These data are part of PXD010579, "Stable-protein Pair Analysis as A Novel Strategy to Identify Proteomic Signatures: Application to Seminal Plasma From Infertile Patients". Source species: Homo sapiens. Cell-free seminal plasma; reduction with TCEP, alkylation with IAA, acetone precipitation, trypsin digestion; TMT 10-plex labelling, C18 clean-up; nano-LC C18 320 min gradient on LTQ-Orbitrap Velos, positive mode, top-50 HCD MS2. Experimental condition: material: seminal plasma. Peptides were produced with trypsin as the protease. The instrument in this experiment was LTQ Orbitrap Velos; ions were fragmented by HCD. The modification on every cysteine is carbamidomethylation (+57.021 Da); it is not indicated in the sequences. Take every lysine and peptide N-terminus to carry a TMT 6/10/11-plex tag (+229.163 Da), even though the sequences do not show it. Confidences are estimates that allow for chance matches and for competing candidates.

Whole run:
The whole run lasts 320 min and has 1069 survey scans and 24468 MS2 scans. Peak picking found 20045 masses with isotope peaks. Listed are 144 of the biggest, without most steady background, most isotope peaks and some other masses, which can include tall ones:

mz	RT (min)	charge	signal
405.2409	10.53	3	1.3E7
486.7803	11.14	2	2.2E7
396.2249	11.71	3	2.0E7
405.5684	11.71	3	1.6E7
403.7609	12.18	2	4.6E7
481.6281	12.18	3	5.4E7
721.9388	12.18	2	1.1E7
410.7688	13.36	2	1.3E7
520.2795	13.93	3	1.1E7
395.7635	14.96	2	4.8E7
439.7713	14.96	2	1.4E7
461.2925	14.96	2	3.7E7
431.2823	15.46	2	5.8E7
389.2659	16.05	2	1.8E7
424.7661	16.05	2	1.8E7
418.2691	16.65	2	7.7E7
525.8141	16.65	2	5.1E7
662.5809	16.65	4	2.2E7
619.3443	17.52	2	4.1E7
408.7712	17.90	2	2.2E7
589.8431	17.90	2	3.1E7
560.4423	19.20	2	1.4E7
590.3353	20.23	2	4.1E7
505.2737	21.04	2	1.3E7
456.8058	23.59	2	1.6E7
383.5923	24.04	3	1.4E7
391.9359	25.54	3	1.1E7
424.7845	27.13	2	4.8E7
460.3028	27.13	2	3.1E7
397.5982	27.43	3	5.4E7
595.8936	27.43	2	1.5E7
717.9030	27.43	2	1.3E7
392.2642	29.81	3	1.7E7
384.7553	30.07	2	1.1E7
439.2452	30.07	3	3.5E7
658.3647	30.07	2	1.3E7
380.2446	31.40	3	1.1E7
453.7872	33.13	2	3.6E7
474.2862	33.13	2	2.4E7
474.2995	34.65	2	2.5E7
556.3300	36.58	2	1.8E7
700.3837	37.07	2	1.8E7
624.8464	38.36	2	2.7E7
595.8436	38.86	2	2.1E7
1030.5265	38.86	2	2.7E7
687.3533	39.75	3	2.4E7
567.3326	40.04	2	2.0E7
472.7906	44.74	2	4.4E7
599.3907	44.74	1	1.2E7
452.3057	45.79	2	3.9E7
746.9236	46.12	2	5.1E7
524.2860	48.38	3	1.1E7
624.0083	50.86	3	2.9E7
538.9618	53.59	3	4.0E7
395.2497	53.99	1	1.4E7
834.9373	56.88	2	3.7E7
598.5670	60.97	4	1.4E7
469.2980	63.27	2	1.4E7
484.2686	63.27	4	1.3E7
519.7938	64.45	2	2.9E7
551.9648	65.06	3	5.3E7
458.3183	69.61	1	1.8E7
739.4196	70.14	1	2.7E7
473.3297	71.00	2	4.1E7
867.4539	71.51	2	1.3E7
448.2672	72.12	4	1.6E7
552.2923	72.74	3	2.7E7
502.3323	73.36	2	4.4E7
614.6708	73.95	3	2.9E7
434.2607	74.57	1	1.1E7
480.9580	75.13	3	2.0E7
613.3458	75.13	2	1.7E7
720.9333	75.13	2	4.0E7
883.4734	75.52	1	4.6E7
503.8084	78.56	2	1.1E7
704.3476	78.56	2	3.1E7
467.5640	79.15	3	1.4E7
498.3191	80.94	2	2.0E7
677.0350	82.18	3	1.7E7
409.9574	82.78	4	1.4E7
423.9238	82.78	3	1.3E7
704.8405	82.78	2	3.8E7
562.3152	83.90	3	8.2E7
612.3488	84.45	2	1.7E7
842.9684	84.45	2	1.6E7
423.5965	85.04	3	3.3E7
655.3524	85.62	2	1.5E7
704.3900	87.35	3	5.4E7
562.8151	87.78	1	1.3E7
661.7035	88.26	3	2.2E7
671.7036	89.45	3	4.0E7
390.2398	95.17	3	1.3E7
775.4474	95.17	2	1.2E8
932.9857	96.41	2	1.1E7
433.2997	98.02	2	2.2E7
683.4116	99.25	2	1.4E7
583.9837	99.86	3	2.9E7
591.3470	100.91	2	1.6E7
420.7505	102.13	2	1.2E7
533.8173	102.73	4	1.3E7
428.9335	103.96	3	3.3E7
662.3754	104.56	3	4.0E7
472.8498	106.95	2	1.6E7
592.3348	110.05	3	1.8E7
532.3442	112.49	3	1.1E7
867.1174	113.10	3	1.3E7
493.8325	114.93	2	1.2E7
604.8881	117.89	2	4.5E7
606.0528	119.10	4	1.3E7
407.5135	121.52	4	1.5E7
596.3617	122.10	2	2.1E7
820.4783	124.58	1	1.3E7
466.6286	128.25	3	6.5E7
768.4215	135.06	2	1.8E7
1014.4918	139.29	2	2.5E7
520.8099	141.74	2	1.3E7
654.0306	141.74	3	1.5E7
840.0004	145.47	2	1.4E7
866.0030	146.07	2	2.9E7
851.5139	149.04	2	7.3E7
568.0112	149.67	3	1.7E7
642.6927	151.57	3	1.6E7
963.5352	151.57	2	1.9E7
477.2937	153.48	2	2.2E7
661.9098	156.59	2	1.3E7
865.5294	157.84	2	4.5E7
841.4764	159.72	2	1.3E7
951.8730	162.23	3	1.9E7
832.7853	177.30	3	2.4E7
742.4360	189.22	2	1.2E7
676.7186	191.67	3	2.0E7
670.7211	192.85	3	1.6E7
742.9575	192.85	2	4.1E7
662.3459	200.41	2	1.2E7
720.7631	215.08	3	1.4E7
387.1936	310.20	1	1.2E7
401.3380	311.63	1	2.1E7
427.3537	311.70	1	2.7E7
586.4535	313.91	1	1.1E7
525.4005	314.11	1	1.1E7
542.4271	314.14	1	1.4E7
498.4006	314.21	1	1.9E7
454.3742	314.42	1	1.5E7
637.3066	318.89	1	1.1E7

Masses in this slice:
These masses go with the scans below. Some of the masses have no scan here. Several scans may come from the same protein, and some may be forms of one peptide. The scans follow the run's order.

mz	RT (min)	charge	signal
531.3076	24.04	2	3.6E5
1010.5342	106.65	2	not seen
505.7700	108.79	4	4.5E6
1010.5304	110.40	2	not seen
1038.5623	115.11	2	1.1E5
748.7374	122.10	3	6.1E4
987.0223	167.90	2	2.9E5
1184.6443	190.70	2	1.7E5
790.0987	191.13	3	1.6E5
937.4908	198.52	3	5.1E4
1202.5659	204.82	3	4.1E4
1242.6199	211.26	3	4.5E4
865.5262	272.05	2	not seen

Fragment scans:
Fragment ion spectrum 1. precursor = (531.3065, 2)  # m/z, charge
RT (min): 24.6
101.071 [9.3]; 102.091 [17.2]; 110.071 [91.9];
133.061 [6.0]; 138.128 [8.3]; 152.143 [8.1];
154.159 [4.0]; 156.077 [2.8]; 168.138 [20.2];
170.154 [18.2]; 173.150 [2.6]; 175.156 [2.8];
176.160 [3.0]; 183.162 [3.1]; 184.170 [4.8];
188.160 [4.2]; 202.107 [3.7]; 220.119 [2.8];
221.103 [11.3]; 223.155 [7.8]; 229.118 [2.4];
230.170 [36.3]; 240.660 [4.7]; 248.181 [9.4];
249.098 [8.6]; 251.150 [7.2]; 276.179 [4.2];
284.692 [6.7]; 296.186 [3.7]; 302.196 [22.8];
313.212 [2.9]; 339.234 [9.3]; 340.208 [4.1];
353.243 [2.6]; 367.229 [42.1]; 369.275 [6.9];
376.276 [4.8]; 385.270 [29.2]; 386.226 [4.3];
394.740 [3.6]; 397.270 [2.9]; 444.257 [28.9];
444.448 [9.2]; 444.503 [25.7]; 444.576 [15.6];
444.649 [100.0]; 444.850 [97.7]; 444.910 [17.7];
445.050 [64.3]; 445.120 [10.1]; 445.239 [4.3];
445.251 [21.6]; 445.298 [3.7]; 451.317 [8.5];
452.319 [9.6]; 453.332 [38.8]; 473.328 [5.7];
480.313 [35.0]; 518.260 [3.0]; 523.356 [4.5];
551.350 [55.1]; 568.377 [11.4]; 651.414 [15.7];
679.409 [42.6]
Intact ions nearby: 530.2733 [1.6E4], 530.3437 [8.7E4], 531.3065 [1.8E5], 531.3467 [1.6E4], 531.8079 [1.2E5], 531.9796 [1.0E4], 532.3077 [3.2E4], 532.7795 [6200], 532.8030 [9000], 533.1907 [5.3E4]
Proposed peptide: HLAQHLN (very likely)
Fragment assignments:
mz,ion
101.071,Q immonium
110.071,H immonium
133.061,y1
229.118,y2-NH3
230.170,tag ion
339.234,a1
340.208,b4++
367.229,b1
452.319,a2
480.313,b2
523.356,a3
551.350,b3
651.414,a4
679.409,b4

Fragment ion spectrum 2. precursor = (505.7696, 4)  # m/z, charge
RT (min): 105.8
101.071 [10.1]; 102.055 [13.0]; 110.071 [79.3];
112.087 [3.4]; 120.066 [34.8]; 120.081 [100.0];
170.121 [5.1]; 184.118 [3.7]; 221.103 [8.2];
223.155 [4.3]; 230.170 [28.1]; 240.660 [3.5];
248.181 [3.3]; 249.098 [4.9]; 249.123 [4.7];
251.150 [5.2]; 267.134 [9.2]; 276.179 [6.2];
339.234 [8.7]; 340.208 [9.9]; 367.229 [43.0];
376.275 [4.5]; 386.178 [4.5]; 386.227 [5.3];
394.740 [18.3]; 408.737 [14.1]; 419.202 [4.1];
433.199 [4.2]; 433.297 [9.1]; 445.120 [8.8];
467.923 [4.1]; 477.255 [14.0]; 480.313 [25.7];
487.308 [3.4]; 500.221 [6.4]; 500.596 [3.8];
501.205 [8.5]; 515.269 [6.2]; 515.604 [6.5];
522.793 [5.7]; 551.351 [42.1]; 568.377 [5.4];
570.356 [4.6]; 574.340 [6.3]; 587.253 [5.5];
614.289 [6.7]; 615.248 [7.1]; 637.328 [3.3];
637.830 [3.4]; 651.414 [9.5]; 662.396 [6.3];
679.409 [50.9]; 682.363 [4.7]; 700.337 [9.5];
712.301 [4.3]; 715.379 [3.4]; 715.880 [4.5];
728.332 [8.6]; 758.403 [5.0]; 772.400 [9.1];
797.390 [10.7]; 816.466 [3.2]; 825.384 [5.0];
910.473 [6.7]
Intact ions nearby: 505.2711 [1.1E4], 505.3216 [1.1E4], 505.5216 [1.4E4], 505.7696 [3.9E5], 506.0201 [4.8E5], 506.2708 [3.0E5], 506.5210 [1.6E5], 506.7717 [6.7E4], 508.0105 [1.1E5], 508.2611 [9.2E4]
Against scan 1, the neutral mass is about 958.45 Da heavier. The peaks in common include that scan's b1, b2, b3, b4 and b4++.
Proposed peptide: HLAQHLN(deam)NDRNPLFT (very likely) / HLAQHLNN(deam)DRNPLFT (long shot)
Fragment assignments for the leading candidate:
mz,ion
101.071,Q immonium
102.055,y1-H2O
110.071,H immonium
112.087,R-NH3 immonium
120.066,y1
120.081,F immonium
184.118,b1++
223.155,internal HL-CO
230.170,tag ion
240.660,b2++
249.123,y2-H2O
251.150,internal HL
267.134,y2
276.179,b3++
339.234,a1
340.208,b4++
367.229,b1
386.178,internal NDR
408.737,b5++
477.255,b10+++
480.313,b2
500.221,internal NDRN
501.205,internal N(deam)NDR
515.269,b11+++
515.604,b11+++ 13C
522.793,b7++
551.351,b3
637.328,b9++
637.830,b9++ 13C
651.414,a4
679.409,b4
715.379,b10++
715.880,b10++ 13C
772.400,b11++
816.466,b5

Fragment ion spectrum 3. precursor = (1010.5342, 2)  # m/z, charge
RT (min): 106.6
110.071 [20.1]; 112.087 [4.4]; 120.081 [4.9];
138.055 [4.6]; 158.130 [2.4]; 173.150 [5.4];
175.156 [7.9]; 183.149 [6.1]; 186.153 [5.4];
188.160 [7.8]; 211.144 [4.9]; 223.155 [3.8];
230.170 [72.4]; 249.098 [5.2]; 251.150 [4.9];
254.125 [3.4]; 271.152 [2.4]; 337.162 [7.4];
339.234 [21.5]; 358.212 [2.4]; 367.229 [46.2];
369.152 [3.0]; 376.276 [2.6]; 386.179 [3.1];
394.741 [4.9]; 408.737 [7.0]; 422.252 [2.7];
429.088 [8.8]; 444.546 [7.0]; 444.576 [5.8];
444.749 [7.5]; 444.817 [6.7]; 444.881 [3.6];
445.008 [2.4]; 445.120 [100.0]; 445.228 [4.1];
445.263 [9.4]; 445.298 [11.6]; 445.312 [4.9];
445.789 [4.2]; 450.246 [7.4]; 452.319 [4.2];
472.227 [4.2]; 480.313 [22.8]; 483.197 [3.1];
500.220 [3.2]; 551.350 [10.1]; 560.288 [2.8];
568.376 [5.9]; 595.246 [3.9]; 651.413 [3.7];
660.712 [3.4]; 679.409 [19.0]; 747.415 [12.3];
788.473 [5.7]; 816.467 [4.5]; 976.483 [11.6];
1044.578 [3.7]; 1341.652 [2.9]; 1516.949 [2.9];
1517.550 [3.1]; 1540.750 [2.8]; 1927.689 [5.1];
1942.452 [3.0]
Same neutral mass as scan 2, at another charge. Recurring here: scan 2's b1, b2, b3, b4 and b5.
Proposed peptide: HLAQHLN(deam)NDRNPLFT (near certain)
Fragment assignments:
mz,ion
110.071,H immonium
112.087,R-NH3 immonium
120.081,F immonium
230.170,tag ion
337.162,internal AQH
339.234,a1
358.212,internal PLF
367.229,b1
386.179,internal NDR
450.246,internal LAQH
452.319,a2
480.313,b2
500.220,internal NDRN
551.350,b3
651.413,a4
679.409,b4
747.415,y6
788.473,a5
816.467,b5
976.483,y8
1044.578,b7
1341.652,y11
1540.750,y13

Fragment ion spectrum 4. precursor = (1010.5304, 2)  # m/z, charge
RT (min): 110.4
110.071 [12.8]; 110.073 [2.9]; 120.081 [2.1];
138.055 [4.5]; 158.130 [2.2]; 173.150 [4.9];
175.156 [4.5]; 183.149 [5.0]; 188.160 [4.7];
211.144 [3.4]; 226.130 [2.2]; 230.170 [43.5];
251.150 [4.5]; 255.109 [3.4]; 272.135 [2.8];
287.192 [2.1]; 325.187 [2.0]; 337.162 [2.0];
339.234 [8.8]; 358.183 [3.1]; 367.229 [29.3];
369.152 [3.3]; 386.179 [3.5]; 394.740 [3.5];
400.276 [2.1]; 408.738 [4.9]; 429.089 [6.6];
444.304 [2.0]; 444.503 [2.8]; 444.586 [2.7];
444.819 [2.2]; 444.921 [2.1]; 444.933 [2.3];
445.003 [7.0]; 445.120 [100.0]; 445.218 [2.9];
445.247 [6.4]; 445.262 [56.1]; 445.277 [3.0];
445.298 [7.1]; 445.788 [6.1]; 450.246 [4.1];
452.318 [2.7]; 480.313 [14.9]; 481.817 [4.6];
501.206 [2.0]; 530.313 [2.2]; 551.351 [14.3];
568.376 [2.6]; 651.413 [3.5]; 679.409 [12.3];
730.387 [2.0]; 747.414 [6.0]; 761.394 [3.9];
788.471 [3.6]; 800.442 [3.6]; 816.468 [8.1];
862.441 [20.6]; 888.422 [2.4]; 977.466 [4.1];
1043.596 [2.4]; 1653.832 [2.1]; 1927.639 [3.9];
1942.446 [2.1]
Same neutral mass as scan 2, in a different charge state, but 5 min later. A modification may sit on another residue here, which would move the fragments between the two sites. Shared peaks include scan 2's b1, b2, b3, b4 and b5.
Proposed peptide: HLAQHLNN(deam)DRNPLFT (near certain)
Fragment assignments:
mz,ion
110.071,H immonium
120.081,F immonium
230.170,tag ion
325.187,internal NPL
337.162,internal AQH
339.234,a1
367.229,b1
386.179,internal DRN
450.246,internal LAQH
452.318,a2
480.313,b2
501.206,internal NN(deam)DR
551.351,b3
651.413,a4
679.409,b4
730.387,y6-NH3
747.414,y6
788.471,a5
816.468,b5
862.441,y7
977.466,y8
1043.596,b7
1653.832,y14

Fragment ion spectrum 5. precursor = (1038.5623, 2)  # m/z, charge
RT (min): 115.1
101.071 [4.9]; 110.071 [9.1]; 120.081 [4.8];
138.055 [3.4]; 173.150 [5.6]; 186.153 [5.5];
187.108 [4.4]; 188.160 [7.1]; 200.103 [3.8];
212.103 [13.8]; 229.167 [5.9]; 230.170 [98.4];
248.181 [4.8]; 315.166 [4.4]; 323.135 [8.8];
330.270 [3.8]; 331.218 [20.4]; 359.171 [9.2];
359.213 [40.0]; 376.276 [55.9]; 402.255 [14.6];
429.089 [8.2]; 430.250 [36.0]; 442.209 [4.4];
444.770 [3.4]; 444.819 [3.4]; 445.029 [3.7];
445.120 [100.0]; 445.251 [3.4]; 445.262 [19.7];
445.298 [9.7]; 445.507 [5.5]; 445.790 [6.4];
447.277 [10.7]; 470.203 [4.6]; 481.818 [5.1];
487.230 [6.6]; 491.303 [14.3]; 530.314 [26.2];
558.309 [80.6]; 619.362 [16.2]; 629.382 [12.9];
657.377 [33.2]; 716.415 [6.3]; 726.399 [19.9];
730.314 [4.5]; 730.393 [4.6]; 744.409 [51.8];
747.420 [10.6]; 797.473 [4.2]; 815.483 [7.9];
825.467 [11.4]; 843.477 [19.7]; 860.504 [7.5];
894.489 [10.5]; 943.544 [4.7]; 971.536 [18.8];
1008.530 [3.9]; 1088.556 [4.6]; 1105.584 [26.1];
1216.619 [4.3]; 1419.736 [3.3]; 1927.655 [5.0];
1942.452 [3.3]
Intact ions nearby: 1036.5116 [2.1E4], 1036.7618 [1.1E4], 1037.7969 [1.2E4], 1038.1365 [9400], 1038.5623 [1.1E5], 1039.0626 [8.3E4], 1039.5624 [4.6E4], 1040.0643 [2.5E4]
Proposed peptide: EAQVSVQPNFQQDK (near certain)
Fragment assignments:
mz,ion
101.071,Q immonium
120.081,F immonium
187.108,internal VS
200.103,internal AQ
212.103,internal PN
230.170,tag ion
315.166,internal QVS
331.218,a1
359.171,internal PNF
359.213,b1
376.276,y1
402.255,a2
430.250,b2
487.230,internal QPNF
491.303,y2
530.314,a3
558.309,b3
619.362,y3
629.382,a4
657.377,b4
716.415,a5
726.399,b5-H2O
730.314,internal PNFQQD
730.393,y4-NH3
744.409,b5
747.420,y4
815.483,a6
825.467,b6-H2O
843.477,b6
894.489,y5
943.544,a7
971.536,b7
1008.530,y6
1088.556,y7-NH3
1105.584,y7
1216.619,y8-NH3
1419.736,y10

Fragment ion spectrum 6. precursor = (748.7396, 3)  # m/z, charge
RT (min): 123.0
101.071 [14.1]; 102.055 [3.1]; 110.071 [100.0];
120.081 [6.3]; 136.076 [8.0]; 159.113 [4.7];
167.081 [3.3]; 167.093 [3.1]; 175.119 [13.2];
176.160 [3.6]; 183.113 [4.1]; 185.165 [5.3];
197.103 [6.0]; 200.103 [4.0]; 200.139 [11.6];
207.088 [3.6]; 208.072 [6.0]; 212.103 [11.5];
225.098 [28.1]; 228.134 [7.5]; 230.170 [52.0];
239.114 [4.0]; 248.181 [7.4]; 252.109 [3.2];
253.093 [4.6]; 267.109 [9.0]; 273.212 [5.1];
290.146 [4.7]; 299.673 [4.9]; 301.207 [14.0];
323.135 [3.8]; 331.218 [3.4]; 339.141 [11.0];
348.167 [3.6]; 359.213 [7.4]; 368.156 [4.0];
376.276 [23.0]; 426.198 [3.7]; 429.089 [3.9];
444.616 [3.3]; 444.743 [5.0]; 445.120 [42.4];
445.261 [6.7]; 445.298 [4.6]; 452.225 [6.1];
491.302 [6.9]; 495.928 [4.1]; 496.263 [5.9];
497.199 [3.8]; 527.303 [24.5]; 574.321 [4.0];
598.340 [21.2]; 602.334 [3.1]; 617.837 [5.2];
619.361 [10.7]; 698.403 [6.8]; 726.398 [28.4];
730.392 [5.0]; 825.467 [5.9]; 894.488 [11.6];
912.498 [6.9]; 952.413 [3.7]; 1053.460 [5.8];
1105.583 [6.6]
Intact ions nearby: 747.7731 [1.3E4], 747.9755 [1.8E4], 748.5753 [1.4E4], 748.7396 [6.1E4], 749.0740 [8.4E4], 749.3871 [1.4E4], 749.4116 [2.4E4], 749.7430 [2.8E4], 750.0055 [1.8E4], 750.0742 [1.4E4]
Against scan 5, the neutral mass is about 168.09 Da heavier. The peaks in common include scan 5's y1, y2, y3, y5 and y7. Shifted by that mass: that scan's b1 to 527.303 (b3 here), b2 to 598.340 (b4 here), b3 to 726.398 (b5 here), b4 to 825.467 (b6 here), b5 to 912.498 (b7 here).
Proposed peptide: APEAQVSVQPNFQQDK (near certain)
Fragment assignments:
mz,ion
101.071,Q immonium
102.055,E immonium
120.081,F immonium
230.170,tag ion
273.212,a1
301.207,b1
376.276,y1
426.198,internal PEAQ
491.302,y2
527.303,b3
598.340,b4
602.334,y3-NH3
619.361,y3
698.403,a5
726.398,b5
730.392,y4-NH3
825.467,b6
894.488,y5
912.498,b7
1105.583,y7

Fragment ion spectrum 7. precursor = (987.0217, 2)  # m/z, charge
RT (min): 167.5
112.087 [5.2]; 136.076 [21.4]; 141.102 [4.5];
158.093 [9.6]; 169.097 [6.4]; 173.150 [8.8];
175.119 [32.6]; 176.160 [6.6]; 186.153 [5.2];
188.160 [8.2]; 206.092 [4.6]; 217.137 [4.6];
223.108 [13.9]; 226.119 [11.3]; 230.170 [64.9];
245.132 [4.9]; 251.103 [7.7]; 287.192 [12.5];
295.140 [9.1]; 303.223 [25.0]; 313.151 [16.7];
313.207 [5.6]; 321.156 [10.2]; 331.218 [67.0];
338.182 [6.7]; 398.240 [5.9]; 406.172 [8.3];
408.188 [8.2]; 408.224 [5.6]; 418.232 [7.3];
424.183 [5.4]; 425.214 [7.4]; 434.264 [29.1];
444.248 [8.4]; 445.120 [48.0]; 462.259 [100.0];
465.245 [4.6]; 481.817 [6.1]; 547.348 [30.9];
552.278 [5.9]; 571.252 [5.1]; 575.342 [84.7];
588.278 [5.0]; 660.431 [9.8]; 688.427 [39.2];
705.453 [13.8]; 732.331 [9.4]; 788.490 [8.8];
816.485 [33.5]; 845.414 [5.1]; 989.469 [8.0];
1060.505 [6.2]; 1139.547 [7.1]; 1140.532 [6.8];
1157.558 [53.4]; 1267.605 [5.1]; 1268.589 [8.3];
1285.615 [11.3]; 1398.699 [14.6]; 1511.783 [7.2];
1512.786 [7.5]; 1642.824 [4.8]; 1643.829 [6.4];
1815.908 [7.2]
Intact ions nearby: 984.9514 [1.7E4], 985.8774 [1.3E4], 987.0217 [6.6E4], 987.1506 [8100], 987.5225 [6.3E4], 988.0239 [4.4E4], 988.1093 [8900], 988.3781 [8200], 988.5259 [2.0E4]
Proposed peptide: TMLLQPAGSLGSYSYR (near certain)
Fragment assignments:
mz,ion
112.087,R-NH3 immonium
136.076,Y immonium
141.102,internal PA-CO
158.093,y1-NH3
169.097,internal PA
175.119,y1
217.137,internal ML-CO
223.108,internal SY-CO
226.119,internal QP
230.170,tag ion
245.132,internal ML
251.103,internal SY
303.223,a1
313.151,internal PAGS
321.156,y2-NH3
331.218,b1
338.182,y2
408.188,y3-NH3
425.214,y3
434.264,a2
444.248,b2-H2O
462.259,b2
547.348,a3
571.252,y4-NH3
575.342,b3
588.278,y4
660.431,a4
688.427,b4
732.331,y6
788.490,a5
816.485,b5
845.414,y7
989.469,y9
1060.505,y10
1139.547,y11-H2O
1140.532,y11-NH3
1157.558,y11
1267.605,y12-H2O
1268.589,y12-NH3
1285.615,y12
1398.699,y13
1511.783,y14
1512.786,y14 13C
1642.824,y15
1643.829,y15 13C

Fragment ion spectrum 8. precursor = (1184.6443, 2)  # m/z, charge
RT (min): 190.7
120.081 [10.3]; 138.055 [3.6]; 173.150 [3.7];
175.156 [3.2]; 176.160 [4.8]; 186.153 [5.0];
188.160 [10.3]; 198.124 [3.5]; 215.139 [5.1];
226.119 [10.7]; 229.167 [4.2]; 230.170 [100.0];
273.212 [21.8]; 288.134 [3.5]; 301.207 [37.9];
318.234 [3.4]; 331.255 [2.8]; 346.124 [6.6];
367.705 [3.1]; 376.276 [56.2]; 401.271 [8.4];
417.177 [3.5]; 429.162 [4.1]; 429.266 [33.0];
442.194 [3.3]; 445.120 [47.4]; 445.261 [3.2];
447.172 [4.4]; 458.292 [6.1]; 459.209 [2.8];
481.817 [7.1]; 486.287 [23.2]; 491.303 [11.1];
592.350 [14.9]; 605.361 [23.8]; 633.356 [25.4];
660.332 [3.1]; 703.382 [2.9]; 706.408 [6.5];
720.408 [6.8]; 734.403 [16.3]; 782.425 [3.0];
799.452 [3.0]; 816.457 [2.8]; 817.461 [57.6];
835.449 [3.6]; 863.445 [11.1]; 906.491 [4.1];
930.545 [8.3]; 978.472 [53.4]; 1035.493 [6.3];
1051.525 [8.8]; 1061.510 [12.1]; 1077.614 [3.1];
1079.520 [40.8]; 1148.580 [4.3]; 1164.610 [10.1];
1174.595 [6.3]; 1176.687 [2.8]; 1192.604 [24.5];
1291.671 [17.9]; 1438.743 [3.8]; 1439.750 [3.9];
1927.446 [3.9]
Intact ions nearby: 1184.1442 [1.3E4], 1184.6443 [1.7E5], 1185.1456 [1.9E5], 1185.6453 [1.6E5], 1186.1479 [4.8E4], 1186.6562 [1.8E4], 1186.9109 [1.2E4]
Proposed peptide: AQGFTEDTIVFLPQTDK (near certain)
Fragment assignments:
mz,ion
120.081,F immonium
198.124,internal PQ-CO
215.139,internal TI
226.119,internal PQ
230.170,tag ion
273.212,a1
301.207,b1
346.124,internal TED
376.276,y1
401.271,a2
429.266,b2
442.194,internal PQTD
447.172,internal TEDT
458.292,a3
459.209,internal EDTI
486.287,b3
491.303,y2
592.350,y3
605.361,a4
633.356,b4
703.382,y4-NH3
706.408,a5
720.408,y4
734.403,b5
799.452,y5-H2O
817.461,y5
835.449,a6
863.445,b6
930.545,y6
978.472,b7
1051.525,a8
1061.510,b8-H2O
1077.614,y7
1079.520,b8
1164.610,a9
1174.595,b9-H2O
1176.687,y8
1192.604,b9
1291.671,b10
1438.743,b11
1439.750,b11 13C

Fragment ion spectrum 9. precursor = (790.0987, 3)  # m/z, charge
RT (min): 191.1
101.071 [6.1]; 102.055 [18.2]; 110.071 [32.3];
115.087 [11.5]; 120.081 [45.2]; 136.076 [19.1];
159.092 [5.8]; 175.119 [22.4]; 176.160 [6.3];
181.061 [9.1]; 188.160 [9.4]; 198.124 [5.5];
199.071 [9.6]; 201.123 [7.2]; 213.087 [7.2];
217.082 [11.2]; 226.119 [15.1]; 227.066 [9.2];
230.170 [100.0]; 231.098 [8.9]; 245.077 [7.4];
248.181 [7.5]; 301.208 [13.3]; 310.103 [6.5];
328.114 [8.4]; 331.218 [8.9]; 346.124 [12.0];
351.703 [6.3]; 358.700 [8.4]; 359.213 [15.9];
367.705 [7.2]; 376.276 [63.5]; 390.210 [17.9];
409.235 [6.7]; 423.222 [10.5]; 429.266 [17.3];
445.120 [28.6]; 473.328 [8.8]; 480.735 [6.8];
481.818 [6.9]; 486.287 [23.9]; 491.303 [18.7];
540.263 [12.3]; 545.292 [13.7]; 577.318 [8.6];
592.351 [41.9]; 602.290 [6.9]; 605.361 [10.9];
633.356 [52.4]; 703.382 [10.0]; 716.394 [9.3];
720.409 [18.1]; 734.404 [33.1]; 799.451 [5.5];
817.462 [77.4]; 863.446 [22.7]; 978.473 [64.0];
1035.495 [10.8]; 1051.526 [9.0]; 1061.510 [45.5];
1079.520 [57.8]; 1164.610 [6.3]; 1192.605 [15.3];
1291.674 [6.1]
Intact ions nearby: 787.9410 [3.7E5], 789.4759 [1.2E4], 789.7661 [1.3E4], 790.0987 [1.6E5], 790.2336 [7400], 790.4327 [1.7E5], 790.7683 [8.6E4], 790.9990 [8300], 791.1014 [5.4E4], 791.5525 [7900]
The same neutral mass as scan 8, in a different charge state and at about the same time. Shared peaks include that scan's b8, b9, b10, y1, y2, y3, y4 and y5.
Proposed peptide: AQGFTEDTIVFLPQTDK (near certain)
Fragment assignments:
mz,ion
101.071,Q immonium
102.055,E immonium
120.081,F immonium
198.124,internal PQ-CO
199.071,internal DT-H2O
213.087,internal TE-H2O
217.082,internal DT
226.119,internal PQ
227.066,internal ED-H2O
230.170,tag ion
231.098,internal TE
245.077,internal ED
301.208,b1
328.114,internal TED-H2O
346.124,internal TED
351.703,y4-H2O++
376.276,y1
409.235,y5++
429.266,b2
486.287,b3
491.303,y2
592.351,y3
605.361,a4
633.356,b4
703.382,y4-NH3
716.394,b5-H2O
720.409,y4
734.404,b5
799.451,y5-H2O
817.462,y5
863.446,b6
978.473,b7
1051.526,a8
1061.510,b8-H2O
1079.520,b8
1164.610,a9
1192.605,b9
1291.674,b10

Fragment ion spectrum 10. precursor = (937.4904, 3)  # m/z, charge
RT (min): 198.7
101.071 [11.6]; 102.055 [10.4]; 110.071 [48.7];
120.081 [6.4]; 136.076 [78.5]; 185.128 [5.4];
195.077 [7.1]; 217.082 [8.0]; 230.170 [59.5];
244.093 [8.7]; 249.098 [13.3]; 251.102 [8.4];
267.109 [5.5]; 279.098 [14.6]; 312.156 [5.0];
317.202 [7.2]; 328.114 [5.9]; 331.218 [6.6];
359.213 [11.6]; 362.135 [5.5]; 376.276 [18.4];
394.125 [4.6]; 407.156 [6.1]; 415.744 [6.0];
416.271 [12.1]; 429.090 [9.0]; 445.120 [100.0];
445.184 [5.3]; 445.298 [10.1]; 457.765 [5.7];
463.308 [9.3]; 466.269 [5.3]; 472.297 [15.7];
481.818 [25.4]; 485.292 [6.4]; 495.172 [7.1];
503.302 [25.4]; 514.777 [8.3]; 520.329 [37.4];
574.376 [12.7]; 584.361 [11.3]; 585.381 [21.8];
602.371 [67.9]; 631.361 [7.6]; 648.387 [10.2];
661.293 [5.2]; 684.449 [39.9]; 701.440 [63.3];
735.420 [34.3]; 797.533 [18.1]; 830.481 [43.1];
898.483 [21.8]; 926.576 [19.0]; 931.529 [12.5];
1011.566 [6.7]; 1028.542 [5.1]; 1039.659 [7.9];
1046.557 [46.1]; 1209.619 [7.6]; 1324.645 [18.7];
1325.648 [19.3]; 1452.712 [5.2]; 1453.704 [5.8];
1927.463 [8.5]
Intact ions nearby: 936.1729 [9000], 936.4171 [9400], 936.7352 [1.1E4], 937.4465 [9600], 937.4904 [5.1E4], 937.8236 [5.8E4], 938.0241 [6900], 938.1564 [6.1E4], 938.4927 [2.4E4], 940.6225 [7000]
Proposed peptide: SVSVVETDYDQYALLYSQGSK (near certain)
Fragment assignments:
mz,ion
101.071,Q immonium
102.055,E immonium
136.076,Y immonium
185.128,internal AL
217.082,internal TD
230.170,tag ion
244.093,internal DQ
251.102,internal YS
279.098,internal DY
317.202,b1
376.276,y1
394.125,internal DYD
407.156,internal YDQ
416.271,b2
445.298,y2-H2O
463.308,y2
485.292,b3-H2O
495.172,internal TDYD
503.302,b3
520.329,y3
574.376,a4
584.361,b4-H2O
602.371,b4
631.361,y4-NH3
648.387,y4
701.440,b5
735.420,y5
830.481,b6
898.483,y6
931.529,b7
1011.566,y7
1028.542,b8-H2O
1046.557,b8
1209.619,b9
1324.645,b10
1325.648,b10 13C
1452.712,b11
1453.704,b11 13C

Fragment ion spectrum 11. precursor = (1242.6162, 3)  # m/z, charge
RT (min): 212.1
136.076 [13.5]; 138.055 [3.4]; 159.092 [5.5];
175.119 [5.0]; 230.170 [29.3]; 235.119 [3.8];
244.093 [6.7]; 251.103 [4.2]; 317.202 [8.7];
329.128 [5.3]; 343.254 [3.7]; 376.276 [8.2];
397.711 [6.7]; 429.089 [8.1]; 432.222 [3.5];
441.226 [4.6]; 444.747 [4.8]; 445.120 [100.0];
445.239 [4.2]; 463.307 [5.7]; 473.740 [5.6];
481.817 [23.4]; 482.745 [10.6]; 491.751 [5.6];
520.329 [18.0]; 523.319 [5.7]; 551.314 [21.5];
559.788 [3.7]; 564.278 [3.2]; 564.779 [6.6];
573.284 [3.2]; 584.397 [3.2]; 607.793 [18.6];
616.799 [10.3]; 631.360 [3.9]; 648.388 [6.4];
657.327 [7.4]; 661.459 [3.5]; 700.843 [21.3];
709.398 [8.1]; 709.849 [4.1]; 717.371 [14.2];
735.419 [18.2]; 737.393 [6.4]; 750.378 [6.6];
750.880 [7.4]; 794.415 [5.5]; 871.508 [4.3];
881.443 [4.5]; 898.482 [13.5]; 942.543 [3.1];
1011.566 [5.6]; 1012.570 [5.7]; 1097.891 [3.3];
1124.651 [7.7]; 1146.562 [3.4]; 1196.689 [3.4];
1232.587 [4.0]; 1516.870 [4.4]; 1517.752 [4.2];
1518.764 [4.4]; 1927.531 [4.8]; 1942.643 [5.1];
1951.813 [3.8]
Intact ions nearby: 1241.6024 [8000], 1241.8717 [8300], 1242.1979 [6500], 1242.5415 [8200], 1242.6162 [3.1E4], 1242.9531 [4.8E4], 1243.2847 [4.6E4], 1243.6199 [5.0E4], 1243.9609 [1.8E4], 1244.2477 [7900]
Compared with scan 10, this peptide measures about 915.38 Da heavier. Recurring here: that scan's b1, y1, y2, y3, y4, y5, y6 and y7. Shifted by that mass: scan 10's b4 to 1517.752 (b12 here).
Proposed peptide: SPHWGSTYSVSVVETDYDQYALLYSQGSK (near certain)
Fragment assignments:
mz,ion
136.076,Y immonium
159.092,W immonium
230.170,tag ion
235.119,internal PH
244.093,internal DQ
251.103,internal YS
317.202,b1
376.276,y1
397.711,b5++
432.222,b6-H2O++
441.226,b6++
463.307,y2
482.745,b7-H2O++
491.751,b7++
520.329,y3
523.319,a3
551.314,b3
564.278,b8-H2O++
573.284,b8++
607.793,b9-H2O++
616.799,b9++
631.360,y4-NH3
648.388,y4
657.327,b10-H2O++
700.843,b11-H2O++
709.398,a4
709.849,b11++
735.419,y5
737.393,b4
750.378,b12-H2O++
750.880,b12-H2O++ 13C
794.415,b5
881.443,b6
898.482,y6
1011.566,y7
1012.570,y7 13C
1124.651,y8
1232.587,b9
1517.752,b12
1518.764,b12 13C

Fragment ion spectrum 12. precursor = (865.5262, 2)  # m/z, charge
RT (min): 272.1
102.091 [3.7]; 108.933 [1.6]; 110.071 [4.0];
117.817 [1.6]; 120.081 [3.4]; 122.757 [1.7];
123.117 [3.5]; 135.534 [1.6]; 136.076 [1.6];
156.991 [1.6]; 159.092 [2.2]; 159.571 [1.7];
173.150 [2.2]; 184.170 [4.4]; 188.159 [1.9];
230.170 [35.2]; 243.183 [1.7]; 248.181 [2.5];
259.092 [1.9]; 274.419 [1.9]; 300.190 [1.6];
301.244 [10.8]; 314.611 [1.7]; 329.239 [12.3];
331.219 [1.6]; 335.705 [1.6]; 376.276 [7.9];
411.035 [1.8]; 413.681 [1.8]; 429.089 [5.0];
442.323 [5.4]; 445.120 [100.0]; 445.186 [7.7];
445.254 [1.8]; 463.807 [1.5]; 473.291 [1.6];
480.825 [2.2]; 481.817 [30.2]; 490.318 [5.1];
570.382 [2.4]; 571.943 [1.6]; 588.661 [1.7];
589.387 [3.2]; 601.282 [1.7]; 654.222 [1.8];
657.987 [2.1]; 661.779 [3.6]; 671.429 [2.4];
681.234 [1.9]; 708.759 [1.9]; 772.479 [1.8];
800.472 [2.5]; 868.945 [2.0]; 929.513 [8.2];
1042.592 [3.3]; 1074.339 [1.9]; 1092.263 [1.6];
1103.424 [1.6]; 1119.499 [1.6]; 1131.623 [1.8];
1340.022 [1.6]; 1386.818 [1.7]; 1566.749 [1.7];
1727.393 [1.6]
Proposed peptide: unidentified

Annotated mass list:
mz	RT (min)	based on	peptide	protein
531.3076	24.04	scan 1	HLAQHLN	SEMG1
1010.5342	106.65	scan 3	HLAQHLN(deam)NDRNPLFT	SEMG1
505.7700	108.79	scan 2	HLAQHLN(deam)NDRNPLFT (site uncertain)	SEMG1
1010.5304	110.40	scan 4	HLAQHLNN(deam)DRNPLFT	SEMG1
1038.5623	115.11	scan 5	EAQVSVQPNFQQDK	PTGDS
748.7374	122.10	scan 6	APEAQVSVQPNFQQDK	PTGDS
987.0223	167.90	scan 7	TMLLQPAGSLGSYSYR	PTGDS
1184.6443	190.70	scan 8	AQGFTEDTIVFLPQTDK	PTGDS
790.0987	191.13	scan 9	AQGFTEDTIVFLPQTDK	PTGDS
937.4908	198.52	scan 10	SVSVVETDYDQYALLYSQGSK	PTGDS
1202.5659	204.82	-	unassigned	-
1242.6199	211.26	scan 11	SPHWGSTYSVSVVETDYDQYALLYSQGSK	PTGDS
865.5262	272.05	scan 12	unassigned	-

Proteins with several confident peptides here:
- Scans 1, 2, 3 and 4: 2 peptides of Semenogelin-1 (SEMG1, P04279). These scans cover residues 448-462 of its 462 residues.
- Scans 5, 6, 7, 8, 9, 10 and 11: 6 peptides of Prostaglandin-H2 D-isomerase (PTGDS, P41222). These scans cover residues 23-38, 93-137 and 169-185 of its 190 residues.